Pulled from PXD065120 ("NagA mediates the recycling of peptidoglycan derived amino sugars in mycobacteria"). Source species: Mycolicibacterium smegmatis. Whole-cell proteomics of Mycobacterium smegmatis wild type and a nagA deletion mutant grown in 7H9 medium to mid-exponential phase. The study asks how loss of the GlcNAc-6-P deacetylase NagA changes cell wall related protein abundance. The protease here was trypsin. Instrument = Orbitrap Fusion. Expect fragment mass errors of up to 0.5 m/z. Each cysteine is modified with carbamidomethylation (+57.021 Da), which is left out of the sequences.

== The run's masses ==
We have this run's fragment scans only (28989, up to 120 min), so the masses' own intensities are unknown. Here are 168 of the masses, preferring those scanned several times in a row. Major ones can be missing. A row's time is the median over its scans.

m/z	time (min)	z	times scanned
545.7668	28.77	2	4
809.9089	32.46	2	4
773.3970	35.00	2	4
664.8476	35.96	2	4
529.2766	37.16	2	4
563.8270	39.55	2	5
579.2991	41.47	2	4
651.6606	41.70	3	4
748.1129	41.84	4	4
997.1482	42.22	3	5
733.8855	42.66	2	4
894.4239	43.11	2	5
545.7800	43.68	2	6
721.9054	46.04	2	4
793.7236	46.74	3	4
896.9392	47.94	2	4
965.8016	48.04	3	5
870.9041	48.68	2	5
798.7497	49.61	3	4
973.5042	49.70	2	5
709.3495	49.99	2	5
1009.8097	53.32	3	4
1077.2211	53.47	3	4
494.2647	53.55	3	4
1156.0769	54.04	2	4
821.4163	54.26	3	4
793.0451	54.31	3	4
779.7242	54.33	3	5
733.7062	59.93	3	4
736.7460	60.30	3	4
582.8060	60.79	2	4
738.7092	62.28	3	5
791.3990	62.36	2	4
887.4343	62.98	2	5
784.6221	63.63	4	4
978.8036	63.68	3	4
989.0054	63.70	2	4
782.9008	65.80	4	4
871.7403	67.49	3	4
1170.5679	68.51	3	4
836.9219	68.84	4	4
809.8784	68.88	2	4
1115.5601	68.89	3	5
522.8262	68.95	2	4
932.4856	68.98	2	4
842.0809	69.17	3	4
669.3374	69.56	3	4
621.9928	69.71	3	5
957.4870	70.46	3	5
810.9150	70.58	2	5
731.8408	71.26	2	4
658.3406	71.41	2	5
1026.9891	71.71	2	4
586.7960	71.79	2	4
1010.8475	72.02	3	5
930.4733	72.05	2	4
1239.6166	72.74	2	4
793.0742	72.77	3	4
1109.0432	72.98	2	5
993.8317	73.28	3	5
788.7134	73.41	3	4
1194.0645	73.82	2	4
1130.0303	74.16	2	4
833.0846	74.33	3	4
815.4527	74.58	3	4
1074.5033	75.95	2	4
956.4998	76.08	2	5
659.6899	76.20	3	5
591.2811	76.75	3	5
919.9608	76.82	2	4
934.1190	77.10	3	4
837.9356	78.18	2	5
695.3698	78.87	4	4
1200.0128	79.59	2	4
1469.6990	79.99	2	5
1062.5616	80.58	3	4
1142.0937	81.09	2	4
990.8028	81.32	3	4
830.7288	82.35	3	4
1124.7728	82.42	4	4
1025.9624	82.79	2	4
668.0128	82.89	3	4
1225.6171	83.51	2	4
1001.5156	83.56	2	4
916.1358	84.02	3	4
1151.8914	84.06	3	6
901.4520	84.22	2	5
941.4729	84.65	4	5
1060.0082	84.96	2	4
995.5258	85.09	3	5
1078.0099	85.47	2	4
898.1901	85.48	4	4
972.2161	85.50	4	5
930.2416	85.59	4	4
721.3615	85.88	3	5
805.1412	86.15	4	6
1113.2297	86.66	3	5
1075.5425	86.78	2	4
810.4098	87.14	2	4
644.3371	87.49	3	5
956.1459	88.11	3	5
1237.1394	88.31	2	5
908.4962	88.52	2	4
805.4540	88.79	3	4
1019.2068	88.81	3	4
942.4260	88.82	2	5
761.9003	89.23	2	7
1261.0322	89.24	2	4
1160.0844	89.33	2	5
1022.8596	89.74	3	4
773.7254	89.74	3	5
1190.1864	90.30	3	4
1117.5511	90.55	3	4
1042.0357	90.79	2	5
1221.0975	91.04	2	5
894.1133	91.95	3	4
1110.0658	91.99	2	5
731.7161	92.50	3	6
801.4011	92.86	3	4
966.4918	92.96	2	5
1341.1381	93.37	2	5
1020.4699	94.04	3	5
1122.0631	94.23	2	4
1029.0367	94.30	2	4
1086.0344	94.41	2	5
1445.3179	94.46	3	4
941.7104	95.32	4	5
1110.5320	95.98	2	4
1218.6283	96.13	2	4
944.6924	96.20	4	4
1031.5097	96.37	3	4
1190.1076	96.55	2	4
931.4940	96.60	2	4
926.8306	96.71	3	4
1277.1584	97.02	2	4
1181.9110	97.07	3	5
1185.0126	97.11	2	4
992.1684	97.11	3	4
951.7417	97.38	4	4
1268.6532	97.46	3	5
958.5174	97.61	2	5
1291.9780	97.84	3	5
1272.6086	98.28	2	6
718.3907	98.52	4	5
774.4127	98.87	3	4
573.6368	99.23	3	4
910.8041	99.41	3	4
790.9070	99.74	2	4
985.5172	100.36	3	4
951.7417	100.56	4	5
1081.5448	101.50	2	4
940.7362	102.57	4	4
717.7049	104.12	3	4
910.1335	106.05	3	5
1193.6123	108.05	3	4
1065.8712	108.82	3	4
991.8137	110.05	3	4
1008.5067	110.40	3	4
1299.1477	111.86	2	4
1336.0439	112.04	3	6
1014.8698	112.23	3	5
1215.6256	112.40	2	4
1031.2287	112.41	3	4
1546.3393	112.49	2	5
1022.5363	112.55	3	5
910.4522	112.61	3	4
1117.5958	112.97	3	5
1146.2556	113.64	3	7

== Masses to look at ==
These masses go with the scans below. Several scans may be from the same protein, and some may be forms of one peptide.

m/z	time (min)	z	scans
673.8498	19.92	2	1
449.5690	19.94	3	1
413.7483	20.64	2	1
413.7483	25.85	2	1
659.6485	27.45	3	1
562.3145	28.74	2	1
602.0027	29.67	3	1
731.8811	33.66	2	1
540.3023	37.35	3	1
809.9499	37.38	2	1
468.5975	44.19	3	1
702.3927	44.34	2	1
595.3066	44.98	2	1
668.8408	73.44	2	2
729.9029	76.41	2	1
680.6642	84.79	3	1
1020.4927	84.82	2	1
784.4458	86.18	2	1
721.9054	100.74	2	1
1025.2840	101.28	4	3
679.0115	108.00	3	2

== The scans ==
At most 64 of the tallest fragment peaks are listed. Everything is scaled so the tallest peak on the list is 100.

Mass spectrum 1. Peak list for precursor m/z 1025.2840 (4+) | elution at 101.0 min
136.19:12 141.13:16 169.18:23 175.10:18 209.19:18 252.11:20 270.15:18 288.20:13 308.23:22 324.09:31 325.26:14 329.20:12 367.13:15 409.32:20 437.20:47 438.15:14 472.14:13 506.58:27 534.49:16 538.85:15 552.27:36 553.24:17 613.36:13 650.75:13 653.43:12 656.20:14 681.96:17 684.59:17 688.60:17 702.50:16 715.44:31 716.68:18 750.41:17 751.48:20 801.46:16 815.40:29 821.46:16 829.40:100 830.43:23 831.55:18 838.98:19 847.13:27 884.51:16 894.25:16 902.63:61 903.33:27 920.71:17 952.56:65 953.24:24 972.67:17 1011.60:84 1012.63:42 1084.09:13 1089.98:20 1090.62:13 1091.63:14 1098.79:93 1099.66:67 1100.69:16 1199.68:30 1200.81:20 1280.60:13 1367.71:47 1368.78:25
Possible identities:
1) AHDLSLLASSGTHAVTNQVPPLEDYNPATSPVLTEALIR (0.90)
From: Acyl-CoA dehydrogenase (MSMEG_1387, A0QS85)
Labelled peaks:
136.19 12 Imm-Y
141.13 16 unknown
169.18 23 unknown
175.10 18 y1
209.19 18 b2
252.11 20 unknown
270.15 18 y2-H2O
288.20 13 y2
308.23 22 unknown
324.09 31 b3
325.26 14 unknown
329.20 12 unknown
367.13 15 unknown
409.32 20 unknown
437.20 47 b4
438.15 14 b4 M+1
472.14 13 unknown
506.58 27 y9++
534.49 16 unknown
538.85 15 unknown
552.27 36 unknown
553.24 17 unknown
613.36 13 unknown
650.75 13 unknown
653.43 12 unknown
656.20 14 unknown
681.96 17 unknown
684.59 17 y13++
688.60 17 unknown
702.50 16 y6
715.44 31 unknown
716.68 18 unknown
750.41 17 b7
751.48 20 unknown
801.46 16 unknown
815.40 29 y7
821.46 16 b8
829.40 100 unknown
830.43 23 unknown
831.55 18 unknown
838.98 19 unknown
847.13 27 unknown
884.51 16 unknown
894.25 16 unknown
902.63 61 b18++
903.33 27 unknown
920.71 17 unknown
952.56 65 unknown
953.24 24 unknown
972.67 17 unknown
1011.60 84 y9
1012.63 42 y9 M+1
1084.09 13 unknown
1089.98 20 unknown
1090.62 13 unknown
1091.63 14 unknown
1098.79 93 y20++
1099.66 67 unknown
1100.69 16 unknown
1199.68 30 y11
1200.81 20 y11 M+1
1280.60 13 unknown
1367.71 47 y13
1368.78 25 y13 M+1

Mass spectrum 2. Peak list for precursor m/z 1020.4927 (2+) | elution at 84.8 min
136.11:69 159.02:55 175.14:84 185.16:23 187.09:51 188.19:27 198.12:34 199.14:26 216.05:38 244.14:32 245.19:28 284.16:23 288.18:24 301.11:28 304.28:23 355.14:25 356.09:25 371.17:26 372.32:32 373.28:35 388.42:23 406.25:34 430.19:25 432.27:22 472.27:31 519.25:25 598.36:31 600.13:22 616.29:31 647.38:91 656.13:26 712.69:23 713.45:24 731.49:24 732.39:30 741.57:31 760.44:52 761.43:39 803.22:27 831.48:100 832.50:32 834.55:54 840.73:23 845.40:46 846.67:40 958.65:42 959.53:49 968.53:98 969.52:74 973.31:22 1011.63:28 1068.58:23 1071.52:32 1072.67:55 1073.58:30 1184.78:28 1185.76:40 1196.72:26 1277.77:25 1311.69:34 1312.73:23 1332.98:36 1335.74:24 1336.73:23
Possible identities:
1) EGGEWGLDEVHALGALSGSR (0.99)
From: Acyl-CoA dehydrogenase (MSMEG_1387, A0QS85)
Labelled peaks:
136.11 69 unknown
159.02 55 unknown
175.14 84 y1
185.16 23 unknown
187.09 51 b2
188.19 27 unknown
198.12 34 unknown
199.14 26 unknown
216.05 38 a3
244.14 32 b3
245.19 28 unknown
284.16 23 unknown
288.18 24 unknown
301.11 28 y3-H2O
304.28 23 unknown
355.14 25 b4-H2O
356.09 25 b4-NH3
371.17 26 unknown
372.32 32 unknown
373.28 35 b4
388.42 23 unknown
406.25 34 y4
430.19 25 unknown
432.27 22 unknown
472.27 31 unknown
519.25 25 y5
598.36 31 unknown
600.13 22 unknown
616.29 31 b6
647.38 91 y7
656.13 26 unknown
712.69 23 unknown
713.45 24 unknown
731.49 24 unknown
732.39 30 unknown
741.57 31 y15++
760.44 52 y8
761.43 39 unknown
803.22 27 unknown
831.48 100 y9
832.50 32 y9 M+1
834.55 54 y16++
840.73 23 unknown
845.40 46 unknown
846.67 40 unknown
958.65 42 unknown
959.53 49 unknown
968.53 98 y10
969.52 74 y10 M+1
973.31 22 b9
1011.63 28 precursor-H2O++
1068.58 23 unknown
1071.52 32 unknown
1072.67 55 unknown
1073.58 30 unknown
1184.78 28 unknown
1185.76 40 unknown
1196.72 26 y12
1277.77 25 unknown
1311.69 34 y13
1312.73 23 y13 M+1
1332.98 36 unknown
1335.74 24 unknown
1336.73 23 unknown

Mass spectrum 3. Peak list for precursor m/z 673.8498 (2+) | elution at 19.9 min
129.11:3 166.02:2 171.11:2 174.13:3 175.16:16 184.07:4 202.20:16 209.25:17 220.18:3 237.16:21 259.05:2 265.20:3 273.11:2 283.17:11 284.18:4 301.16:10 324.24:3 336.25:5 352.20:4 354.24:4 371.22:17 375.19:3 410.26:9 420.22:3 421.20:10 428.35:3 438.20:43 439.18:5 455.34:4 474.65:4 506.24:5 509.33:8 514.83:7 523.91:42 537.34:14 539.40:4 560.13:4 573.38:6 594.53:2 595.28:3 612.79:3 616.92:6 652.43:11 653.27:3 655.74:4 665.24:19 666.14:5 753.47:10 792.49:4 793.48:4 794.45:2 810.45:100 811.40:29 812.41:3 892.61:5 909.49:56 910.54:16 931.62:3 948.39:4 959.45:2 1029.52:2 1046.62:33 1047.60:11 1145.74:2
Possible identities:
1) NSVHVGTGSHPVR (0.99)
From: Methionyl-tRNA formyltransferase (fmt, A0QWU2)
Labelled peaks:
129.11 3 unknown
166.02 2 unknown
171.11 2 unknown
174.13 3 a2
175.16 16 y1
184.07 4 b2-H2O
202.20 16 b2
209.25 17 unknown
220.18 3 unknown
237.16 21 unknown
259.05 2 unknown
265.20 3 unknown
273.11 2 a3
283.17 11 b3-H2O
284.18 4 unknown
301.16 10 b3
324.24 3 unknown
336.25 5 unknown
352.20 4 unknown
354.24 4 y3-NH3
371.22 17 y3
375.19 3 unknown
410.26 9 a4
420.22 3 b4-H2O
421.20 10 b4-NH3
428.35 3 unknown
438.20 43 b4
439.18 5 b4 M+1
455.34 4 y9++
474.65 4 unknown
506.24 5 unknown
509.33 8 a5
514.83 7 unknown
523.91 42 y10++
537.34 14 b5
539.40 4 unknown
560.13 4 unknown
573.38 6 y11++
594.53 2 unknown
595.28 3 y5
612.79 3 unknown
616.92 6 y12++
652.43 11 y6
653.27 3 y6 M+1
655.74 4 unknown
665.24 19 unknown
666.14 5 unknown
753.47 10 y7
792.49 4 y8-H2O
793.48 4 y8-NH3
794.45 2 y8-NH3 M+1
810.45 100 y8
811.40 29 y8 M+1
812.41 3 unknown
892.61 5 unknown
909.49 56 y9
910.54 16 y9 M+1
931.62 3 unknown
948.39 4 unknown
959.45 2 b10-NH3
1029.52 2 y10-NH3
1046.62 33 y10
1047.60 11 y10 M+1
1145.74 2 y11

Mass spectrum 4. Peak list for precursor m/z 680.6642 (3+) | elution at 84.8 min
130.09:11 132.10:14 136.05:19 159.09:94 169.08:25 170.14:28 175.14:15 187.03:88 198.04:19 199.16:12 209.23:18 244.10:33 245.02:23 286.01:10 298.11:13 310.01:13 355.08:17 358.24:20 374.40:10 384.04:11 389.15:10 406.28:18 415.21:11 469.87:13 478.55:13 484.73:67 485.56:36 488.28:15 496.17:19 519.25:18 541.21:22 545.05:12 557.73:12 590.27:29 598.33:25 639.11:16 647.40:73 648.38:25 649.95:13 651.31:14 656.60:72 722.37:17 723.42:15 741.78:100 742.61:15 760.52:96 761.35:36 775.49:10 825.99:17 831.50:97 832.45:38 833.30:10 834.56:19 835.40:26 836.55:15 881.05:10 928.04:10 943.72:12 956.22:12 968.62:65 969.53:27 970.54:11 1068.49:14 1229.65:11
The same neutral mass as scan 2, at another charge and at about the same time. Shared peaks include scan 2's y4, y5, y7, y8, y9, y10, y15++ and y16++.
Possible identities:
1) EGGEWGLDEVHALGALSGSR (0.99)
From: Acyl-CoA dehydrogenase (MSMEG_1387, A0QS85)
Labelled peaks:
130.09 11 unknown
132.10 14 unknown
136.05 19 unknown
159.09 94 Imm-W
169.08 25 b2-H2O
170.14 28 unknown
175.14 15 y1
187.03 88 b2
198.04 19 unknown
199.16 12 unknown
209.23 18 unknown
244.10 33 b3
245.02 23 unknown
286.01 10 unknown
298.11 13 unknown
310.01 13 unknown
355.08 17 b4-H2O
358.24 20 unknown
374.40 10 unknown
384.04 11 unknown
389.15 10 y4-NH3
406.28 18 y4
415.21 11 unknown
469.87 13 unknown
478.55 13 unknown
484.73 67 y10++
485.56 36 unknown
488.28 15 unknown
496.17 19 unknown
519.25 18 y5
541.21 22 b5-H2O
545.05 12 unknown
557.73 12 unknown
590.27 29 y6
598.33 25 b6-H2O
639.11 16 unknown
647.40 73 y7
648.38 25 y7 M+1
649.95 13 unknown
651.31 14 unknown
656.60 72 y13++
722.37 17 unknown
723.42 15 unknown
741.78 100 y15++
742.61 15 unknown
760.52 96 y8
761.35 36 unknown
775.49 10 unknown
825.99 17 unknown
831.50 97 y9
832.45 38 y9 M+1
833.30 10 unknown
834.56 19 y16++
835.40 26 unknown
836.55 15 unknown
881.05 10 b18-H2O++
928.04 10 unknown
943.72 12 unknown
956.22 12 y19++
968.62 65 y10
969.53 27 y10 M+1
970.54 11 unknown
1068.49 14 unknown
1229.65 11 unknown

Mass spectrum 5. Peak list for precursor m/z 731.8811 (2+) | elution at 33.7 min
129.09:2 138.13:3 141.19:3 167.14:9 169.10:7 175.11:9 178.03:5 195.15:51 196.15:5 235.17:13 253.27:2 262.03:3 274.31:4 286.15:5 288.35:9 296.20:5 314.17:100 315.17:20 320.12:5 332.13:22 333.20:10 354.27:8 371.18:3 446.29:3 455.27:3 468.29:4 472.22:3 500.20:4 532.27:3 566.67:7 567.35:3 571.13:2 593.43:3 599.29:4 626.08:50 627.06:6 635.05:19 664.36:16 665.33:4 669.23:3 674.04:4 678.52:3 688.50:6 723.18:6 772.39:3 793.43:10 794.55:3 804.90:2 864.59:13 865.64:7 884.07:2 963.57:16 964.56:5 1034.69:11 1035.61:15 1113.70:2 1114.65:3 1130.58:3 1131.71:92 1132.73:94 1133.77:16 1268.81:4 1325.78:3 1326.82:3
Possible identities:
1) HGHPAVAEAFLASR (0.99)
From: Acyl-CoA dehydrogenase (MSMEG_1387, A0QS85)
Labelled peaks:
129.09 2 unknown
138.13 3 unknown
141.19 3 unknown
167.14 9 a2
169.10 7 unknown
175.11 9 y1
178.03 5 unknown
195.15 51 b2
196.15 5 unknown
235.17 13 unknown
253.27 2 unknown
262.03 3 y2
274.31 4 unknown
286.15 5 unknown
288.35 9 unknown
296.20 5 unknown
314.17 100 b3-H2O
315.17 20 unknown
320.12 5 unknown
332.13 22 b3
333.20 10 y3
354.27 8 unknown
371.18 3 unknown
446.29 3 y4
455.27 3 unknown
468.29 4 unknown
472.22 3 a5
500.20 4 b5
532.27 3 unknown
566.67 7 unknown
567.35 3 unknown
571.13 2 unknown
593.43 3 y5
599.29 4 b6
626.08 50 y12-H2O++
627.06 6 unknown
635.05 19 y12++
664.36 16 y6
665.33 4 y6 M+1
669.23 3 unknown
674.04 4 unknown
678.52 3 unknown
688.50 6 unknown
723.18 6 unknown
772.39 3 unknown
793.43 10 y7
794.55 3 y7 M+1
804.90 2 unknown
864.59 13 y8
865.64 7 y8 M+1
884.07 2 unknown
963.57 16 y9
964.56 5 y9 M+1
1034.69 11 y10
1035.61 15 unknown
1113.70 2 y11-H2O
1114.65 3 y11-NH3
1130.58 3 b11
1131.71 92 y11
1132.73 94 unknown
1133.77 16 unknown
1268.81 4 y12
1325.78 3 y13
1326.82 3 unknown

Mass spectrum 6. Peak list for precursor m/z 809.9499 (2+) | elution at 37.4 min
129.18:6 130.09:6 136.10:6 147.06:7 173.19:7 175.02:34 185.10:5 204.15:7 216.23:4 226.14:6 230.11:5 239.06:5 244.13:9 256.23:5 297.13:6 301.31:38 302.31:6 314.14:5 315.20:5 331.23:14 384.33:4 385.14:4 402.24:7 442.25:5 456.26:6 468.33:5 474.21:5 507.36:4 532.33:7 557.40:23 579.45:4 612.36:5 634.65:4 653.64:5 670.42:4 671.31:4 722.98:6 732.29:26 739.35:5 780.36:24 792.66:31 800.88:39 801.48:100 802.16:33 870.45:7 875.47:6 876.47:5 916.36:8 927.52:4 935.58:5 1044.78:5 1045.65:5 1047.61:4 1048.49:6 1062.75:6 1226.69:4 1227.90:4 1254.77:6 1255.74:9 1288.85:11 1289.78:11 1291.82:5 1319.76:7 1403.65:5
Possible identities:
1) VRWDLPAHVVDRR (0.99)
From: Methionyl-tRNA formyltransferase (fmt, A0QWU2)
Labelled peaks:
129.18 6 unknown
130.09 6 unknown
136.10 6 unknown
147.06 7 unknown
173.19 7 unknown
175.02 34 y1
185.10 5 unknown
204.15 7 unknown
216.23 4 unknown
226.14 6 unknown
230.11 5 unknown
239.06 5 b2-NH3
244.13 9 unknown
256.23 5 b2
297.13 6 unknown
301.31 38 unknown
302.31 6 unknown
314.14 5 y2-NH3
315.20 5 unknown
331.23 14 y2
384.33 4 unknown
385.14 4 unknown
402.24 7 unknown
442.25 5 b3
456.26 6 unknown
468.33 5 unknown
474.21 5 unknown
507.36 4 unknown
532.33 7 unknown
557.40 23 b4
579.45 4 unknown
612.36 5 unknown
634.65 4 unknown
653.64 5 unknown
670.42 4 b5
671.31 4 unknown
722.98 6 unknown
732.29 26 unknown
739.35 5 unknown
780.36 24 unknown
792.66 31 unknown
800.88 39 precursor-H2O++
801.48 100 unknown
802.16 33 unknown
870.45 7 unknown
875.47 6 unknown
876.47 5 unknown
916.36 8 unknown
927.52 4 unknown
935.58 5 unknown
1044.78 5 y9-H2O
1045.65 5 y9-NH3
1047.61 4 unknown
1048.49 6 unknown
1062.75 6 y9
1226.69 4 unknown
1227.90 4 unknown
1254.77 6 unknown
1255.74 9 unknown
1288.85 11 b11
1289.78 11 b11 M+1
1291.82 5 unknown
1319.76 7 unknown
1403.65 5 unknown

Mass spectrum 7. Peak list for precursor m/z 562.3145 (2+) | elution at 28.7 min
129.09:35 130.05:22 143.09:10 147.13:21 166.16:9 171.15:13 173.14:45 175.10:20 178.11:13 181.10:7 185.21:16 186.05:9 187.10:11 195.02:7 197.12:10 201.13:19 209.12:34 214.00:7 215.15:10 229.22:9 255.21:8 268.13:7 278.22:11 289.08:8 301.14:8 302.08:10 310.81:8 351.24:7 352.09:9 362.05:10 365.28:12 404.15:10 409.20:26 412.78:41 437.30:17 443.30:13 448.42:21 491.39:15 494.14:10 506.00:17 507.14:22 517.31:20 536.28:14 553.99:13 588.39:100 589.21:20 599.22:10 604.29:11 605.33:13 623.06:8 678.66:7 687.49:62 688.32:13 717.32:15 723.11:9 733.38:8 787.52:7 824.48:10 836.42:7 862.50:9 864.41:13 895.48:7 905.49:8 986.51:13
Possible identities:
1) LDAHVATLQR (0.99)
From: Acyl-CoA dehydrogenase (MSMEG_1387, A0QS85)
Labelled peaks:
129.09 35 unknown
130.05 22 unknown
143.09 10 unknown
147.13 21 unknown
166.16 9 unknown
171.15 13 unknown
173.14 45 unknown
175.10 20 y1
178.11 13 unknown
181.10 7 unknown
185.21 16 unknown
186.05 9 unknown
187.10 11 unknown
195.02 7 unknown
197.12 10 unknown
201.13 19 a2
209.12 34 unknown
214.00 7 unknown
215.15 10 unknown
229.22 9 b2
255.21 8 unknown
268.13 7 unknown
278.22 11 unknown
289.08 8 unknown
301.14 8 unknown
302.08 10 unknown
310.81 8 unknown
351.24 7 unknown
352.09 9 unknown
362.05 10 unknown
365.28 12 unknown
404.15 10 unknown
409.20 26 a4
412.78 41 y7++
437.30 17 b4
443.30 13 unknown
448.42 21 y8++
491.39 15 unknown
494.14 10 unknown
506.00 17 y9++
507.14 22 unknown
517.31 20 y4
536.28 14 b5
553.99 13 unknown
588.39 100 y5
589.21 20 y5 M+1
599.22 10 unknown
604.29 11 unknown
605.33 13 unknown
623.06 8 unknown
678.66 7 unknown
687.49 62 y6
688.32 13 y6 M+1
717.32 15 unknown
723.11 9 unknown
733.38 8 unknown
787.52 7 unknown
824.48 10 y7
836.42 7 unknown
862.50 9 unknown
864.41 13 unknown
895.48 7 y8
905.49 8 unknown
986.51 13 unknown

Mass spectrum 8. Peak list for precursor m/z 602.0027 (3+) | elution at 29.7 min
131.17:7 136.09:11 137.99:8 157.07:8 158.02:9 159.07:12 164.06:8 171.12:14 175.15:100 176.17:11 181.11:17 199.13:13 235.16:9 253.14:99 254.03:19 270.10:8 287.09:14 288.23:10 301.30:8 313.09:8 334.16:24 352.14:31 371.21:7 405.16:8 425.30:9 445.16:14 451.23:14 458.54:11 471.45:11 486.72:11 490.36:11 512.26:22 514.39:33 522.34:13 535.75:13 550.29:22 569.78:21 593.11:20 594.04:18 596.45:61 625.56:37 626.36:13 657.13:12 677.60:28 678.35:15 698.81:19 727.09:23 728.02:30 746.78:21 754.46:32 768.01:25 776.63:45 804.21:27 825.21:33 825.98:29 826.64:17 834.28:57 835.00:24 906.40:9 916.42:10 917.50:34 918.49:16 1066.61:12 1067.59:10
Possible identities:
1) HDVVAVLTRPDAAAGRR (0.99)
From: Methionyl-tRNA formyltransferase (fmt, A0QWU2)
Labelled peaks:
131.17 7 unknown
136.09 11 unknown
137.99 8 unknown
157.07 8 y1-H2O
158.02 9 y1-NH3
159.07 12 unknown
164.06 8 unknown
171.12 14 unknown
175.15 100 y1
176.17 11 unknown
181.11 17 unknown
199.13 13 unknown
235.16 9 b2-H2O
253.14 99 b2
254.03 19 unknown
270.10 8 unknown
287.09 14 unknown
288.23 10 unknown
301.30 8 y6++
313.09 8 y2-H2O
334.16 24 b3-H2O
352.14 31 b3
371.21 7 y3-NH3
405.16 8 unknown
425.30 9 unknown
445.16 14 unknown
451.23 14 b4
458.54 11 unknown
471.45 11 unknown
486.72 11 unknown
490.36 11 unknown
512.26 22 y5-H2O or y15-H2O+++
514.39 33 unknown
522.34 13 b5
535.75 13 y10++ or b10-H2O++
550.29 22 unknown
569.78 21 unknown
593.11 20 unknown
594.04 18 unknown
596.45 61 unknown
625.56 37 unknown
626.36 13 unknown
657.13 12 unknown
677.60 28 y13++
678.35 15 unknown
698.81 19 unknown
727.09 23 y14++
728.02 30 unknown
746.78 21 unknown
754.46 32 unknown
768.01 25 unknown
776.63 45 y15++
804.21 27 unknown
825.21 33 unknown
825.98 29 unknown
826.64 17 unknown
834.28 57 y16++
835.00 24 unknown
906.40 9 unknown
916.42 10 unknown
917.50 34 unknown
918.49 16 unknown
1066.61 12 unknown
1067.59 10 unknown

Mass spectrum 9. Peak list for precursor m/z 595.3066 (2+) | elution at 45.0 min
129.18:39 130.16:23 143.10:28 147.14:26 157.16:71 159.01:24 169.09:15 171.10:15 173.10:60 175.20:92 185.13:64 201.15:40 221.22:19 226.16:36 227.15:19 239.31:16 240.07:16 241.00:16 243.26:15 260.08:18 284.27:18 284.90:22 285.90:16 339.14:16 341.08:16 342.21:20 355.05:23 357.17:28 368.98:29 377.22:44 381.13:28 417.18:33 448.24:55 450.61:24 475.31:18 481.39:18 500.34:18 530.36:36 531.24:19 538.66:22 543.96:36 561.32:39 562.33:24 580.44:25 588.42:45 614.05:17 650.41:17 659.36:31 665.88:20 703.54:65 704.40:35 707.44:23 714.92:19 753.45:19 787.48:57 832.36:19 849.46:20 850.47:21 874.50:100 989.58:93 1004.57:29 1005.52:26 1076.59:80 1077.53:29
Possible identities:
1) LSDSGAELLER (0.99)
From: Methionyl-tRNA formyltransferase (fmt, A0QWU2)
Labelled peaks:
129.18 39 unknown
130.16 23 unknown
143.10 28 unknown
147.14 26 unknown
157.16 71 y1-H2O
159.01 24 unknown
169.09 15 unknown
171.10 15 unknown
173.10 60 a2
175.20 92 y1
185.13 64 unknown
201.15 40 b2
221.22 19 unknown
226.16 36 unknown
227.15 19 unknown
239.31 16 unknown
240.07 16 unknown
241.00 16 unknown
243.26 15 unknown
260.08 18 unknown
284.27 18 unknown
284.90 22 unknown
285.90 16 unknown
339.14 16 unknown
341.08 16 unknown
342.21 20 unknown
355.05 23 unknown
357.17 28 unknown
368.98 29 unknown
377.22 44 unknown
381.13 28 unknown
417.18 33 y3
448.24 55 unknown
450.61 24 unknown
475.31 18 unknown
481.39 18 unknown
500.34 18 unknown
530.36 36 y4
531.24 19 unknown
538.66 22 unknown
543.96 36 unknown
561.32 39 unknown
562.33 24 unknown
580.44 25 unknown
588.42 45 unknown
614.05 17 unknown
650.41 17 unknown
659.36 31 y5
665.88 20 unknown
703.54 65 unknown
704.40 35 unknown
707.44 23 unknown
714.92 19 unknown
753.45 19 unknown
787.48 57 y7
832.36 19 unknown
849.46 20 unknown
850.47 21 unknown
874.50 100 y8
989.58 93 y9
1004.57 29 unknown
1005.52 26 unknown
1076.59 80 y10
1077.53 29 y10 M+1

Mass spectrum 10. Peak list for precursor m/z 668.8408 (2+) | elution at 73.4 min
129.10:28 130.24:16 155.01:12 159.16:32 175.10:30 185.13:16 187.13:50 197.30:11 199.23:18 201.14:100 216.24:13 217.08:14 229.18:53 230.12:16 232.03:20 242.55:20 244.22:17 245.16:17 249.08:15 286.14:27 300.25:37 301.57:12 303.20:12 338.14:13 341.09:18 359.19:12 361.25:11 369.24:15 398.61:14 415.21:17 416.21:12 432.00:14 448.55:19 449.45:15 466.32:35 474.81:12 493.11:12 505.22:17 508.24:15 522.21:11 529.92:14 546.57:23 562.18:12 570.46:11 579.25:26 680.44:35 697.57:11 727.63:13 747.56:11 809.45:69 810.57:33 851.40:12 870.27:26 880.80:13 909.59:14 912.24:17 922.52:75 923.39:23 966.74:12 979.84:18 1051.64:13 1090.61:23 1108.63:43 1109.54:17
Possible identities:
1) DLGELETIQYR (0.99)
From: Acyl-CoA dehydrogenase (MSMEG_1387, A0QS85)
Labelled peaks:
129.10 28 unknown
130.24 16 unknown
155.01 12 unknown
159.16 32 unknown
175.10 30 y1
185.13 16 unknown
187.13 50 unknown
197.30 11 unknown
199.23 18 unknown
201.14 100 a2
216.24 13 unknown
217.08 14 unknown
229.18 53 b2
230.12 16 unknown
232.03 20 unknown
242.55 20 unknown
244.22 17 unknown
245.16 17 unknown
249.08 15 unknown
286.14 27 b3
300.25 37 unknown
301.57 12 unknown
303.20 12 unknown
338.14 13 y2
341.09 18 unknown
359.19 12 unknown
361.25 11 unknown
369.24 15 unknown
398.61 14 unknown
415.21 17 b4
416.21 12 unknown
432.00 14 unknown
448.55 19 unknown
449.45 15 unknown
466.32 35 y3
474.81 12 unknown
493.11 12 unknown
505.22 17 unknown
508.24 15 unknown
522.21 11 unknown
529.92 14 unknown
546.57 23 unknown
562.18 12 unknown
570.46 11 unknown
579.25 26 y4
680.44 35 y5
697.57 11 unknown
727.63 13 unknown
747.56 11 unknown
809.45 69 y6
810.57 33 y6 M+1
851.40 12 unknown
870.27 26 unknown
880.80 13 unknown
909.59 14 unknown
912.24 17 unknown
922.52 75 y7
923.39 23 y7 M+1
966.74 12 unknown
979.84 18 unknown
1051.64 13 y8
1090.61 23 y9-H2O
1108.63 43 y9
1109.54 17 y9 M+1

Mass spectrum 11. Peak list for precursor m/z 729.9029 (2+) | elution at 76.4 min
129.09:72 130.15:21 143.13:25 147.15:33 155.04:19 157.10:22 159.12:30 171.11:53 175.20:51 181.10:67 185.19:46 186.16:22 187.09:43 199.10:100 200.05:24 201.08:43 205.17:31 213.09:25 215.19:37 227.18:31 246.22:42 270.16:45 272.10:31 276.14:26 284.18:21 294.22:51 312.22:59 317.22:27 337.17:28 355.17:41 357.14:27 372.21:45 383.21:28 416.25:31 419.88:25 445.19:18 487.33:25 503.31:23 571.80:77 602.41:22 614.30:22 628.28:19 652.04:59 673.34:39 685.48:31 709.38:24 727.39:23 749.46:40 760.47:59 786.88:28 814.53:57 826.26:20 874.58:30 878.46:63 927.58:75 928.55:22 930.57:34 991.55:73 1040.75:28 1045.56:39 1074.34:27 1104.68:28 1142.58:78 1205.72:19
Possible identities:
1) GVPTIIEM(ox)VNLTR (0.99)
From: Acyl-CoA dehydrogenase (MSMEG_1387, A0QS85)
Labelled peaks:
129.09 72 a2
130.15 21 unknown
143.13 25 unknown
147.15 33 unknown
155.04 19 unknown
157.10 22 b2
159.12 30 unknown
171.11 53 unknown
175.20 51 y1
181.10 67 unknown
185.19 46 unknown
186.16 22 unknown
187.09 43 unknown
199.10 100 unknown
200.05 24 unknown
201.08 43 unknown
205.17 31 unknown
213.09 25 unknown
215.19 37 unknown
227.18 31 unknown
246.22 42 unknown
270.16 45 unknown
272.10 31 unknown
276.14 26 y2
284.18 21 unknown
294.22 51 unknown
312.22 59 unknown
317.22 27 unknown
337.17 28 b4-H2O
355.17 41 b4
357.14 27 unknown
372.21 45 unknown
383.21 28 unknown
416.25 31 unknown
419.88 25 unknown
445.19 18 unknown
487.33 25 y8-H2O++
503.31 23 y4
571.80 77 unknown
602.41 22 y5
614.30 22 unknown
628.28 19 unknown
652.04 59 y11++
673.34 39 unknown
685.48 31 unknown
709.38 24 unknown
727.39 23 unknown
749.46 40 y6
760.47 59 unknown
786.88 28 unknown
814.53 57 unknown
826.26 20 unknown
874.58 30 unknown
878.46 63 y7
927.58 75 unknown
928.55 22 unknown
930.57 34 unknown
991.55 73 y8
1040.75 28 unknown
1045.56 39 unknown
1074.34 27 unknown
1104.68 28 y9
1142.58 78 unknown
1205.72 19 y10

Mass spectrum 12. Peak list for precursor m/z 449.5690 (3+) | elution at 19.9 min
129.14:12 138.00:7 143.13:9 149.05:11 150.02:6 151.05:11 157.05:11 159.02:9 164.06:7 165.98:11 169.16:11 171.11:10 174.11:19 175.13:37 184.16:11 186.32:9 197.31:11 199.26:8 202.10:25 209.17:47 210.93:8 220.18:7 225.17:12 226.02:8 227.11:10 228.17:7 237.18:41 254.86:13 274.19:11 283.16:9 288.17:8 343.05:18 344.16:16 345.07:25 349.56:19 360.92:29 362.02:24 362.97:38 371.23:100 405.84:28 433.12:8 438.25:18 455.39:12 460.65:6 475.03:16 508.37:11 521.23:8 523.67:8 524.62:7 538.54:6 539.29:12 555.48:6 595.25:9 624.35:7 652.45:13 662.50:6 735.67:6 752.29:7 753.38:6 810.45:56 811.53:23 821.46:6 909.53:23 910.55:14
Same neutral mass as scan 3, at another charge and at about the same time. Recurring here: scan 3's y1, y3, y5, y6, y8, y9, y9++ and y10++.
Possible identities:
1) NSVHVGTGSHPVR (0.99)
From: Methionyl-tRNA formyltransferase (fmt, A0QWU2)
Labelled peaks:
129.14 12 unknown
138.00 7 unknown
143.13 9 unknown
149.05 11 unknown
150.02 6 unknown
151.05 11 unknown
157.05 11 unknown
159.02 9 unknown
164.06 7 unknown
165.98 11 unknown
169.16 11 unknown
171.11 10 unknown
174.11 19 a2
175.13 37 y1
184.16 11 unknown
186.32 9 y3++
197.31 11 unknown
199.26 8 unknown
202.10 25 b2
209.17 47 unknown
210.93 8 unknown
220.18 7 unknown
225.17 12 unknown
226.02 8 unknown
227.11 10 unknown
228.17 7 unknown
237.18 41 unknown
254.86 13 y4++
274.19 11 y2
283.16 9 b3-H2O
288.17 8 unknown
343.05 18 unknown
344.16 16 unknown
345.07 25 unknown
349.56 19 unknown
360.92 29 unknown
362.02 24 unknown
362.97 38 unknown
371.23 100 y3
405.84 28 y8++
433.12 8 unknown
438.25 18 b4
455.39 12 y9++
460.65 6 unknown
475.03 16 unknown
508.37 11 y4
521.23 8 unknown
523.67 8 y10++
524.62 7 unknown
538.54 6 unknown
539.29 12 unknown
555.48 6 unknown
595.25 9 y5
624.35 7 unknown
652.45 13 y6
662.50 6 unknown
735.67 6 unknown
752.29 7 b8
753.38 6 unknown
810.45 56 y8
811.53 23 y8 M+1
821.46 6 b9-H2O
909.53 23 y9
910.55 14 y9 M+1

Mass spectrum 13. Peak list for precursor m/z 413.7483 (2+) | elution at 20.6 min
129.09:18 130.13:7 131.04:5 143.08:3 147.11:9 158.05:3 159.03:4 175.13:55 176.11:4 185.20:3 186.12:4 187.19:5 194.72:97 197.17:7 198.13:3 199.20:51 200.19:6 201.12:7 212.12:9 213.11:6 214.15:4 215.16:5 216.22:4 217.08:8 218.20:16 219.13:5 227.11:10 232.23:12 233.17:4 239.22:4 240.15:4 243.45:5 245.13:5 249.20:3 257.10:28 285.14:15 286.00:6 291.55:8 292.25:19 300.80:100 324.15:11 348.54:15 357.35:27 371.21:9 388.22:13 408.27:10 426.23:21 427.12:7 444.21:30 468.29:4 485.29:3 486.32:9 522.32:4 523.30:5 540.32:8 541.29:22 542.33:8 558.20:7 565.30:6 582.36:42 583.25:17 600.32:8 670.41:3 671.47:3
Possible identities:
1) ILPDGRR (0.90)
From: Acyl-CoA dehydrogenase (MSMEG_1387, A0QS85)
Labelled peaks:
129.09 18 unknown
130.13 7 unknown
131.04 5 unknown
143.08 3 unknown
147.11 9 unknown
158.05 3 y1-NH3
159.03 4 unknown
175.13 55 y1
176.11 4 unknown
185.20 3 unknown
186.12 4 unknown
187.19 5 unknown
194.72 97 unknown
197.17 7 unknown
198.13 3 unknown
199.20 51 a2
200.19 6 unknown
201.12 7 unknown
212.12 9 unknown
213.11 6 unknown
214.15 4 unknown
215.16 5 unknown
216.22 4 unknown
217.08 8 unknown
218.20 16 unknown
219.13 5 unknown
227.11 10 b2
232.23 12 unknown
233.17 4 unknown
239.22 4 unknown
240.15 4 unknown
243.45 5 unknown
245.13 5 unknown
249.20 3 unknown
257.10 28 unknown
285.14 15 unknown
286.00 6 unknown
291.55 8 unknown
292.25 19 unknown
300.80 100 y5++
324.15 11 b3
348.54 15 unknown
357.35 27 y6++
371.21 9 y3-NH3
388.22 13 y3
408.27 10 unknown
426.23 21 unknown
427.12 7 unknown
444.21 30 unknown
468.29 4 unknown
485.29 3 y4-H2O
486.32 9 unknown
522.32 4 unknown
523.30 5 unknown
540.32 8 unknown
541.29 22 unknown
542.33 8 unknown
558.20 7 unknown
565.30 6 unknown
582.36 42 unknown
583.25 17 unknown
600.32 8 y5
670.41 3 unknown
671.47 3 unknown

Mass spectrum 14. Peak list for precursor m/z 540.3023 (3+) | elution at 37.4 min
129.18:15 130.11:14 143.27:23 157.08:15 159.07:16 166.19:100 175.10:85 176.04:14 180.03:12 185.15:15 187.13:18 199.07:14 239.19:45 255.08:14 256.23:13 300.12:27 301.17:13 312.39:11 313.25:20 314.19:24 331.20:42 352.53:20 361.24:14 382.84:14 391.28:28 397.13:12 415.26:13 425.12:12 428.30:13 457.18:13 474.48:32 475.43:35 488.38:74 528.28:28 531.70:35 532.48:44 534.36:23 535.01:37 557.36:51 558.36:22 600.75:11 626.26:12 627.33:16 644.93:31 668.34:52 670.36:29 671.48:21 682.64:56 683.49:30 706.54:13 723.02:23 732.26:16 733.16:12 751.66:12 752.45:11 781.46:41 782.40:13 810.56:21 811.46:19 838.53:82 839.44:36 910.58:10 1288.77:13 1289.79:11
Same neutral mass as scan 6, at another charge and at about the same time. Recurring here: that scan's b4, b5, b11, y1 and y2.
Possible identities:
1) VRWDLPAHVVDRR (0.99)
From: Methionyl-tRNA formyltransferase (fmt, A0QWU2)
Labelled peaks:
129.18 15 unknown
130.11 14 unknown
143.27 23 unknown
157.08 15 y1-H2O
159.07 16 Imm-W
166.19 100 y2++
175.10 85 y1
176.04 14 unknown
180.03 12 unknown
185.15 15 unknown
187.13 18 unknown
199.07 14 unknown
239.19 45 b2-NH3
255.08 14 unknown
256.23 13 unknown
300.12 27 unknown
301.17 13 unknown
312.39 11 unknown
313.25 20 y2-H2O
314.19 24 y2-NH3
331.20 42 y2
352.53 20 unknown
361.24 14 unknown
382.84 14 unknown
391.28 28 y6++
397.13 12 unknown
415.26 13 unknown
425.12 12 unknown
428.30 13 y3-H2O
457.18 13 unknown
474.48 32 unknown
475.43 35 y8++
488.38 74 b8++
528.28 28 y4-NH3
531.70 35 y9++
532.48 44 unknown
534.36 23 precursor-H2O+++
535.01 37 unknown
557.36 51 b4
558.36 22 b4 M+1
600.75 11 unknown
626.26 12 unknown
627.33 16 y5-NH3
644.93 31 b11++
668.34 52 unknown
670.36 29 b5
671.48 21 unknown
682.64 56 y11++
683.49 30 unknown
706.54 13 unknown
723.02 23 b12++
732.26 16 unknown
733.16 12 unknown
751.66 12 unknown
752.45 11 unknown
781.46 41 y6
782.40 13 y6 M+1
810.56 21 unknown
811.46 19 unknown
838.53 82 b7
839.44 36 b7 M+1
910.58 10 unknown
1288.77 13 b11
1289.79 11 b11 M+1

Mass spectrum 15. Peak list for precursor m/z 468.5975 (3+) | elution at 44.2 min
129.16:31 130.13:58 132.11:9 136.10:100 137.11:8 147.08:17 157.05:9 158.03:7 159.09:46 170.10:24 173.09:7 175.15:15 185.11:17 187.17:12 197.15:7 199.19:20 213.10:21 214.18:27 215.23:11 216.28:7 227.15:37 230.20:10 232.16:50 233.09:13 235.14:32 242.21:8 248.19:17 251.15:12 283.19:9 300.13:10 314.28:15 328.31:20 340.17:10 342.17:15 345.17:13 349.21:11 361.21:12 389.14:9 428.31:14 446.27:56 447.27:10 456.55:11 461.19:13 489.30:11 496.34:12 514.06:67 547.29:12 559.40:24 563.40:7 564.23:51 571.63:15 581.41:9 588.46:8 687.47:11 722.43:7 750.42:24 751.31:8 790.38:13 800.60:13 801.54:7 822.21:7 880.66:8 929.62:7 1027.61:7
Possible identities:
1) VYDPELKIPTTK (0.99)
From: Acyl-CoA dehydrogenase (MSMEG_1387, A0QS85)
Labelled peaks:
129.16 31 y1-H2O
130.13 58 y1-NH3
132.11 9 unknown
136.10 100 Imm-Y
137.11 8 unknown
147.08 17 y1
157.05 9 unknown
158.03 7 unknown
159.09 46 unknown
170.10 24 unknown
173.09 7 unknown
175.15 15 y3++
185.11 17 unknown
187.17 12 unknown
197.15 7 unknown
199.19 20 unknown
213.10 21 unknown
214.18 27 unknown
215.23 11 unknown
216.28 7 unknown
227.15 37 unknown
230.20 10 y2-H2O or y6+++
232.16 50 unknown
233.09 13 unknown
235.14 32 a2
242.21 8 unknown
248.19 17 y2
251.15 12 unknown
283.19 9 unknown
300.13 10 unknown
314.28 15 unknown
328.31 20 unknown
340.17 10 unknown
342.17 15 unknown
345.17 13 unknown
349.21 11 y3
361.21 12 unknown
389.14 9 unknown
428.31 14 y4-H2O
446.27 56 y4
447.27 10 y4 M+1
456.55 11 unknown
461.19 13 unknown
489.30 11 unknown
496.34 12 unknown
514.06 67 y9++
547.29 12 unknown
559.40 24 y5
563.40 7 unknown
564.23 51 unknown
571.63 15 y10++
581.41 9 unknown
588.46 8 unknown
687.47 11 y6
722.43 7 unknown
750.42 24 unknown
751.31 8 unknown
790.38 13 unknown
800.60 13 y7
801.54 7 y7 M+1
822.21 7 unknown
880.66 8 unknown
929.62 7 y8
1027.61 7 unknown

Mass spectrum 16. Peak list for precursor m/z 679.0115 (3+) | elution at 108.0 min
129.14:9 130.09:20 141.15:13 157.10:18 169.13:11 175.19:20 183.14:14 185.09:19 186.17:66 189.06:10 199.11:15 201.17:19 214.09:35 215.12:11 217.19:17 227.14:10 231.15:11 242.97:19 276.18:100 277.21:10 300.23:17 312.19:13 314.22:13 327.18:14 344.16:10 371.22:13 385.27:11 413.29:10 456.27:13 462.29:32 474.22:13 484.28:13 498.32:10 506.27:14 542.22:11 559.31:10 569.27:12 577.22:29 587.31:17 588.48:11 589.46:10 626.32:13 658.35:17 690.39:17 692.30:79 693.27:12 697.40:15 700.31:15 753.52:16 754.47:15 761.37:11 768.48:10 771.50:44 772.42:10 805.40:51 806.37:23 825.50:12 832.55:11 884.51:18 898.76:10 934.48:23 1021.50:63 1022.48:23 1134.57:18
Possible identities:
1) NVLADLAIEAEAATM(ox)LAM(ox)R (0.90)
From: Acyl-CoA dehydrogenase (MSMEG_1387, A0QS85)
Labelled peaks:
129.14 9 unknown
130.09 20 unknown
141.15 13 unknown
157.10 18 y1-H2O
169.13 11 unknown
175.19 20 y1
183.14 14 unknown
185.09 19 unknown
186.17 66 a2
189.06 10 unknown
199.11 15 unknown
201.17 19 unknown
214.09 35 b2
215.12 11 unknown
217.19 17 unknown
227.14 10 unknown
231.15 11 unknown
242.97 19 unknown
276.18 100 unknown
277.21 10 unknown
300.23 17 unknown
312.19 13 unknown
314.22 13 unknown
327.18 14 b3
344.16 10 unknown
371.22 13 unknown
385.27 11 unknown
413.29 10 y7++
456.27 13 unknown
462.29 32 unknown
474.22 13 unknown
484.28 13 unknown
498.32 10 unknown
506.27 14 y4
542.22 11 unknown
559.31 10 unknown
569.27 12 unknown
577.22 29 unknown
587.31 17 unknown
588.48 11 unknown
589.46 10 unknown
626.32 13 b6
658.35 17 unknown
690.39 17 unknown
692.30 79 b14++
693.27 12 unknown
697.40 15 b7
700.31 15 unknown
753.52 16 unknown
754.47 15 unknown
761.37 11 unknown
768.48 10 unknown
771.50 44 unknown
772.42 10 unknown
805.40 51 unknown
806.37 23 unknown
825.50 12 y7
832.55 11 unknown
884.51 18 unknown
898.76 10 unknown
934.48 23 unknown
1021.50 63 unknown
1022.48 23 unknown
1134.57 18 unknown

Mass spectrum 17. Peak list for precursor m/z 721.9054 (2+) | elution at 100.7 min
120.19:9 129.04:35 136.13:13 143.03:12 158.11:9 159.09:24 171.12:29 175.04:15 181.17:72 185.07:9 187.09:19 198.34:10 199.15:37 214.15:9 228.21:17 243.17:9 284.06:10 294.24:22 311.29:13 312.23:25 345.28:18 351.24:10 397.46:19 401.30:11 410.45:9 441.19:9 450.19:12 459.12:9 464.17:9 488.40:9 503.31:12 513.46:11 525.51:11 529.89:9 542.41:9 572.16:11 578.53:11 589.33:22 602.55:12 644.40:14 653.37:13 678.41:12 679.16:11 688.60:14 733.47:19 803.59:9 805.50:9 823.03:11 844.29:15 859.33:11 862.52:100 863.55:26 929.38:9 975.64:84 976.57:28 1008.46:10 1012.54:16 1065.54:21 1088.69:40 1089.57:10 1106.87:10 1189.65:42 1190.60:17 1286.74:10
Against scan 11, this peptide measures about 16.00 Da lighter. The peaks in common include scan 11's y1, y4 and y5. Moved by the same mass: scan 11's y6 to 733.47, y7 to 862.52, y8 to 975.64, y9 to 1088.69, y10 to 1189.65.
Possible identities:
1) GVPTIIEMVNLTR (0.99)
From: Acyl-CoA dehydrogenase (MSMEG_1387, A0QS85)
Labelled peaks:
120.19 9 unknown
129.04 35 a2
136.13 13 unknown
143.03 12 unknown
158.11 9 y1-NH3
159.09 24 unknown
171.12 29 unknown
175.04 15 y1
181.17 72 unknown
185.07 9 unknown
187.09 19 unknown
198.34 10 unknown
199.15 37 unknown
214.15 9 unknown
228.21 17 unknown
243.17 9 unknown
284.06 10 unknown
294.24 22 unknown
311.29 13 unknown
312.23 25 unknown
345.28 18 unknown
351.24 10 unknown
397.46 19 unknown
401.30 11 unknown
410.45 9 unknown
441.19 9 unknown
450.19 12 unknown
459.12 9 unknown
464.17 9 unknown
488.40 9 y8++
503.31 12 y4
513.46 11 unknown
525.51 11 unknown
529.89 9 unknown
542.41 9 unknown
572.16 11 unknown
578.53 11 unknown
589.33 22 unknown
602.55 12 y5
644.40 14 unknown
653.37 13 unknown
678.41 12 unknown
679.16 11 unknown
688.60 14 unknown
733.47 19 y6
803.59 9 unknown
805.50 9 unknown
823.03 11 unknown
844.29 15 unknown
859.33 11 unknown
862.52 100 y7
863.55 26 y7 M+1
929.38 9 unknown
975.64 84 y8
976.57 28 y8 M+1
1008.46 10 unknown
1012.54 16 unknown
1065.54 21 unknown
1088.69 40 y9
1089.57 10 y9 M+1
1106.87 10 unknown
1189.65 42 y10
1190.60 17 y10 M+1
1286.74 10 y11

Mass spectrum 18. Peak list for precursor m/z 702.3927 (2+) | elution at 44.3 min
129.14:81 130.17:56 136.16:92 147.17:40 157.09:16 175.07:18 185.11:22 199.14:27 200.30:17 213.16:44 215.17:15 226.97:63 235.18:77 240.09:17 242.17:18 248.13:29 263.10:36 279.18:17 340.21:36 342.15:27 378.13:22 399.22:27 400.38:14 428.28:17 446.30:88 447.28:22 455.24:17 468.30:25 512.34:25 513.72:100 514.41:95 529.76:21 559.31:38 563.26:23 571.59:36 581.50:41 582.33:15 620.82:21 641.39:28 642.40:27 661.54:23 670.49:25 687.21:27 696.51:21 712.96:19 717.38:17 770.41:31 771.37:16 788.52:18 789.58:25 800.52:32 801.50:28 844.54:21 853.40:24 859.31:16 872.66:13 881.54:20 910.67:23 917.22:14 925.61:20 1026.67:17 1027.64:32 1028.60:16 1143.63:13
Same neutral mass as scan 15, at another charge and at about the same time. Shared peaks include that scan's y1, y2, y4, y5, y7, y9++ and y10++.
Possible identities:
1) VYDPELKIPTTK (0.99)
From: Acyl-CoA dehydrogenase (MSMEG_1387, A0QS85)
Labelled peaks:
129.14 81 y1-H2O
130.17 56 unknown
136.16 92 Imm-Y
147.17 40 y1
157.09 16 unknown
175.07 18 unknown
185.11 22 unknown
199.14 27 unknown
200.30 17 unknown
213.16 44 unknown
215.17 15 unknown
226.97 63 unknown
235.18 77 a2
240.09 17 unknown
242.17 18 unknown
248.13 29 y2
263.10 36 b2
279.18 17 unknown
340.21 36 unknown
342.15 27 unknown
378.13 22 b3
399.22 27 unknown
400.38 14 unknown
428.28 17 unknown
446.30 88 y4
447.28 22 y4 M+1
455.24 17 unknown
468.30 25 unknown
512.34 25 unknown
513.72 100 y9++
514.41 95 unknown
529.76 21 unknown
559.31 38 y5
563.26 23 unknown
571.59 36 y10++
581.50 41 unknown
582.33 15 unknown
620.82 21 unknown
641.39 28 unknown
642.40 27 unknown
661.54 23 unknown
670.49 25 unknown
687.21 27 unknown
696.51 21 unknown
712.96 19 unknown
717.38 17 b6
770.41 31 unknown
771.37 16 unknown
788.52 18 unknown
789.58 25 unknown
800.52 32 y7
801.50 28 unknown
844.54 21 unknown
853.40 24 unknown
859.31 16 unknown
872.66 13 unknown
881.54 20 unknown
910.67 23 unknown
917.22 14 unknown
925.61 20 unknown
1026.67 17 y9
1027.64 32 unknown
1028.60 16 unknown
1143.63 13 unknown

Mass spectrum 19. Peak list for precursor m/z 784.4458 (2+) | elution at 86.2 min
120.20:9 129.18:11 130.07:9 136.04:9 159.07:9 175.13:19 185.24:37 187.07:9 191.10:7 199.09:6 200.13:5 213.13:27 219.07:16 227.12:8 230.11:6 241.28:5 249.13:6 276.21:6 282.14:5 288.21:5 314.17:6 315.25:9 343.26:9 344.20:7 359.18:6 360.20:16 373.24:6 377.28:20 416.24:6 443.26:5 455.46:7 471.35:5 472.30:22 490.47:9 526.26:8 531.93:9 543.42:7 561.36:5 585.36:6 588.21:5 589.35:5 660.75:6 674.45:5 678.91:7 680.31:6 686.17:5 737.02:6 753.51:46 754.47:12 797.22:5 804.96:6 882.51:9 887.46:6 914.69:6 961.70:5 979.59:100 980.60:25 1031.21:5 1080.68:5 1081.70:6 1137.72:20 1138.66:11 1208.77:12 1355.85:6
Possible identities:
1) LVFAGTPEPALPSLR (0.99)
From: Methionyl-tRNA formyltransferase (fmt, A0QWU2)
Labelled peaks:
120.20 9 Imm-F
129.18 11 unknown
130.07 9 unknown
136.04 9 unknown
159.07 9 unknown
175.13 19 y1
185.24 37 a2
187.07 9 unknown
191.10 7 unknown
199.09 6 unknown
200.13 5 unknown
213.13 27 b2
219.07 16 unknown
227.12 8 unknown
230.11 6 unknown
241.28 5 unknown
249.13 6 unknown
276.21 6 unknown
282.14 5 unknown
288.21 5 y2
314.17 6 unknown
315.25 9 unknown
343.26 9 b3-NH3
344.20 7 unknown
359.18 6 unknown
360.20 16 b3
373.24 6 unknown
377.28 20 y7++
416.24 6 unknown
443.26 5 unknown
455.46 7 unknown
471.35 5 unknown
472.30 22 y4
490.47 9 y9++
526.26 8 unknown
531.93 9 y10-H2O++
543.42 7 unknown
561.36 5 a6
585.36 6 y5
588.21 5 unknown
589.35 5 b6
660.75 6 unknown
674.45 5 unknown
678.91 7 unknown
680.31 6 unknown
686.17 5 unknown
737.02 6 unknown
753.51 46 y7
754.47 12 y7 M+1
797.22 5 unknown
804.96 6 unknown
882.51 9 y8
887.46 6 unknown
914.69 6 unknown
961.70 5 y9-H2O
979.59 100 y9
980.60 25 y9 M+1
1031.21 5 unknown
1080.68 5 y10
1081.70 6 unknown
1137.72 20 y11
1138.66 11 y11 M+1
1208.77 12 y12
1355.85 6 y13

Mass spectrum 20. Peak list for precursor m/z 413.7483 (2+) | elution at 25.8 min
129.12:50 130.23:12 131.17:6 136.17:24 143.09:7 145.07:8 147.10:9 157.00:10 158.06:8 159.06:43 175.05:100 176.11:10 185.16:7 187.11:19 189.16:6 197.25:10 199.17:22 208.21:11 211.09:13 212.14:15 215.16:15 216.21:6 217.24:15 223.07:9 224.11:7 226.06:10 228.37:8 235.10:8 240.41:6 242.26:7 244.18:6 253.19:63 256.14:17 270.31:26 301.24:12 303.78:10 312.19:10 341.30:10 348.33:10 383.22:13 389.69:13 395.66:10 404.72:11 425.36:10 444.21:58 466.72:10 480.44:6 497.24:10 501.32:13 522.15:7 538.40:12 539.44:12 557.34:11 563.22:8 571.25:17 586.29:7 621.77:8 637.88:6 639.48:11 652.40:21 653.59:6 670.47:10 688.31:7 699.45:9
Possible identities:
1) LRIPGDR (0.60)
2) none of these (0.40)
From: Metallo-beta-lactamase-like protein (MSMEI_6114, I7FMK6), if the peptide is right
Labelled peaks:
129.12 50 unknown
130.23 12 unknown
131.17 6 unknown
136.17 24 unknown
143.09 7 unknown
145.07 8 unknown
147.10 9 unknown
157.00 10 unknown
158.06 8 unknown
159.06 43 unknown
175.05 100 y1
176.11 10 unknown
185.16 7 unknown
187.11 19 unknown
189.16 6 unknown
197.25 10 unknown
199.17 22 unknown
208.21 11 unknown
211.09 13 unknown
212.14 15 unknown
215.16 15 unknown
216.21 6 unknown
217.24 15 unknown
223.07 9 unknown
224.11 7 unknown
226.06 10 unknown
228.37 8 unknown
235.10 8 unknown
240.41 6 unknown
242.26 7 a2
244.18 6 unknown
253.19 63 b2-NH3
256.14 17 unknown
270.31 26 b2
301.24 12 unknown
303.78 10 unknown
312.19 10 unknown
341.30 10 unknown
348.33 10 unknown
383.22 13 b3
389.69 13 unknown
395.66 10 unknown
404.72 11 precursor-H2O++
425.36 10 unknown
444.21 58 y4
466.72 10 unknown
480.44 6 b4
497.24 10 unknown
501.32 13 unknown
522.15 7 unknown
538.40 12 unknown
539.44 12 unknown
557.34 11 y5
563.22 8 unknown
571.25 17 unknown
586.29 7 unknown
621.77 8 unknown
637.88 6 unknown
639.48 11 unknown
652.40 21 b6
653.59 6 b6 M+1
670.47 10 unknown
688.31 7 unknown
699.45 9 unknown

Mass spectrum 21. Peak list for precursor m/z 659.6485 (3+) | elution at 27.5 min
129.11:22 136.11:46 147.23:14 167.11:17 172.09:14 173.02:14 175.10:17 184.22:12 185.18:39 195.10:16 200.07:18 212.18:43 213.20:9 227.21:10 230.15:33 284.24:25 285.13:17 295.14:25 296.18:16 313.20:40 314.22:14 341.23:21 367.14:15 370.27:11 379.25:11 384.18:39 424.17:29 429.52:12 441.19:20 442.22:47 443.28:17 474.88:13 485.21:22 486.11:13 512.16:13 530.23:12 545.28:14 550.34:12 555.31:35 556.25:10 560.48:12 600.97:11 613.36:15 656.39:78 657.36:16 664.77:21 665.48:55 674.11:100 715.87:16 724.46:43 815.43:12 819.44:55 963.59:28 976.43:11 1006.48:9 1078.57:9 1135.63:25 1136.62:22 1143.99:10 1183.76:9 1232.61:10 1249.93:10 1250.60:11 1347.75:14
Possible identities:
1) AGTTQATPNGDGSYTLTGHK (0.99)
From: Acyl-CoA dehydrogenase (MSMEG_1387, A0QS85)
Labelled peaks:
129.11 22 b2
136.11 46 Imm-Y
147.23 14 y1
167.11 17 unknown
172.09 14 unknown
173.02 14 unknown
175.10 17 unknown
184.22 12 unknown
185.18 39 unknown
195.10 16 unknown
200.07 18 unknown
212.18 43 b3-H2O
213.20 9 unknown
227.21 10 unknown
230.15 33 b3
284.24 25 y2
285.13 17 unknown
295.14 25 unknown
296.18 16 unknown
313.20 40 b4-H2O
314.22 14 unknown
341.23 21 y3
367.14 15 unknown
370.27 11 unknown
379.25 11 y11+++
384.18 39 unknown
424.17 29 unknown
429.52 12 unknown
441.19 20 b5-H2O or b10-H2O++
442.22 47 y4
443.28 17 y4 M+1
474.88 13 unknown
485.21 22 unknown
486.11 13 unknown
512.16 13 unknown
530.23 12 b6
545.28 14 unknown
550.34 12 unknown
555.31 35 y5
556.25 10 y5 M+1
560.48 12 unknown
600.97 11 unknown
613.36 15 b7-H2O
656.39 78 y6
657.36 16 y6 M+1
664.77 21 unknown
665.48 55 unknown
674.11 100 y13++
715.87 16 unknown
724.46 43 y14++
815.43 12 unknown
819.44 55 y7
963.59 28 y9
976.43 11 unknown
1006.48 9 unknown
1078.57 9 y10
1135.63 25 y11
1136.62 22 y11 M+1
1143.99 10 unknown
1183.76 9 unknown
1232.61 10 y12-NH3
1249.93 10 unknown
1250.60 11 unknown
1347.75 14 unknown

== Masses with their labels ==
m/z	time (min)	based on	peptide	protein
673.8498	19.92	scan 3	NSVHVGTGSHPVR	fmt
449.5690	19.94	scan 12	NSVHVGTGSHPVR	fmt
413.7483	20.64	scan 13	ILPDGRR	Acyl-CoA dehydrogenase (A0QS85)
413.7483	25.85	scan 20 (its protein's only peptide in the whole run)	LRIPGDR (uncertain)	Metallo-beta-lactamase-like protein (I7FMK6), if the peptide is right (rests on one peptide)
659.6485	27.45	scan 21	AGTTQATPNGDGSYTLTGHK	Acyl-CoA dehydrogenase (A0QS85)
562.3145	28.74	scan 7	LDAHVATLQR	Acyl-CoA dehydrogenase (A0QS85)
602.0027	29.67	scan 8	HDVVAVLTRPDAAAGRR	fmt
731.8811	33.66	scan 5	HGHPAVAEAFLASR	Acyl-CoA dehydrogenase (A0QS85)
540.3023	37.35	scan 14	VRWDLPAHVVDRR	fmt
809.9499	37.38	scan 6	VRWDLPAHVVDRR	fmt
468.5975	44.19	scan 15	VYDPELKIPTTK	Acyl-CoA dehydrogenase (A0QS85)
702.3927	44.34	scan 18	VYDPELKIPTTK	Acyl-CoA dehydrogenase (A0QS85)
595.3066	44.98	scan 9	LSDSGAELLER	fmt
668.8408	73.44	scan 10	DLGELETIQYR	Acyl-CoA dehydrogenase (A0QS85)
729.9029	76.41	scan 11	GVPTIIEM(ox)VNLTR	Acyl-CoA dehydrogenase (A0QS85)
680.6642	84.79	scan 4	EGGEWGLDEVHALGALSGSR	Acyl-CoA dehydrogenase (A0QS85)
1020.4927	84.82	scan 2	EGGEWGLDEVHALGALSGSR	Acyl-CoA dehydrogenase (A0QS85)
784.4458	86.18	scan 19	LVFAGTPEPALPSLR	fmt
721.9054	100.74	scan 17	GVPTIIEMVNLTR	Acyl-CoA dehydrogenase (A0QS85)
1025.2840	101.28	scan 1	AHDLSLLASSGTHAVTNQVPPLEDYNPATSPVLTEALIR	Acyl-CoA dehydrogenase (A0QS85)
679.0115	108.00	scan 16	NVLADLAIEAEAATM(ox)LAM(ox)R	Acyl-CoA dehydrogenase (A0QS85)

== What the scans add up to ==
- Scans 1, 2, 4, 5, 7, 10, 11, 13, 15, 16, 17, 18 and 21: 10 peptides of Acyl-CoA dehydrogenase (MSMEG_1387, A0QS85). These scans cover residues 2-60, 168-179, 199-218, 247-253, 291-303, 343-361, 469-489 and 509-522 of its 551 residues.
- Scans 3, 6, 8, 9, 12, 14 and 19: 5 peptides of Methionyl-tRNA formyltransferase (fmt, A0QWU2). These scans cover residues 3-17, 25-41, 169-179, 212-224 and 270-282 of its 312 residues.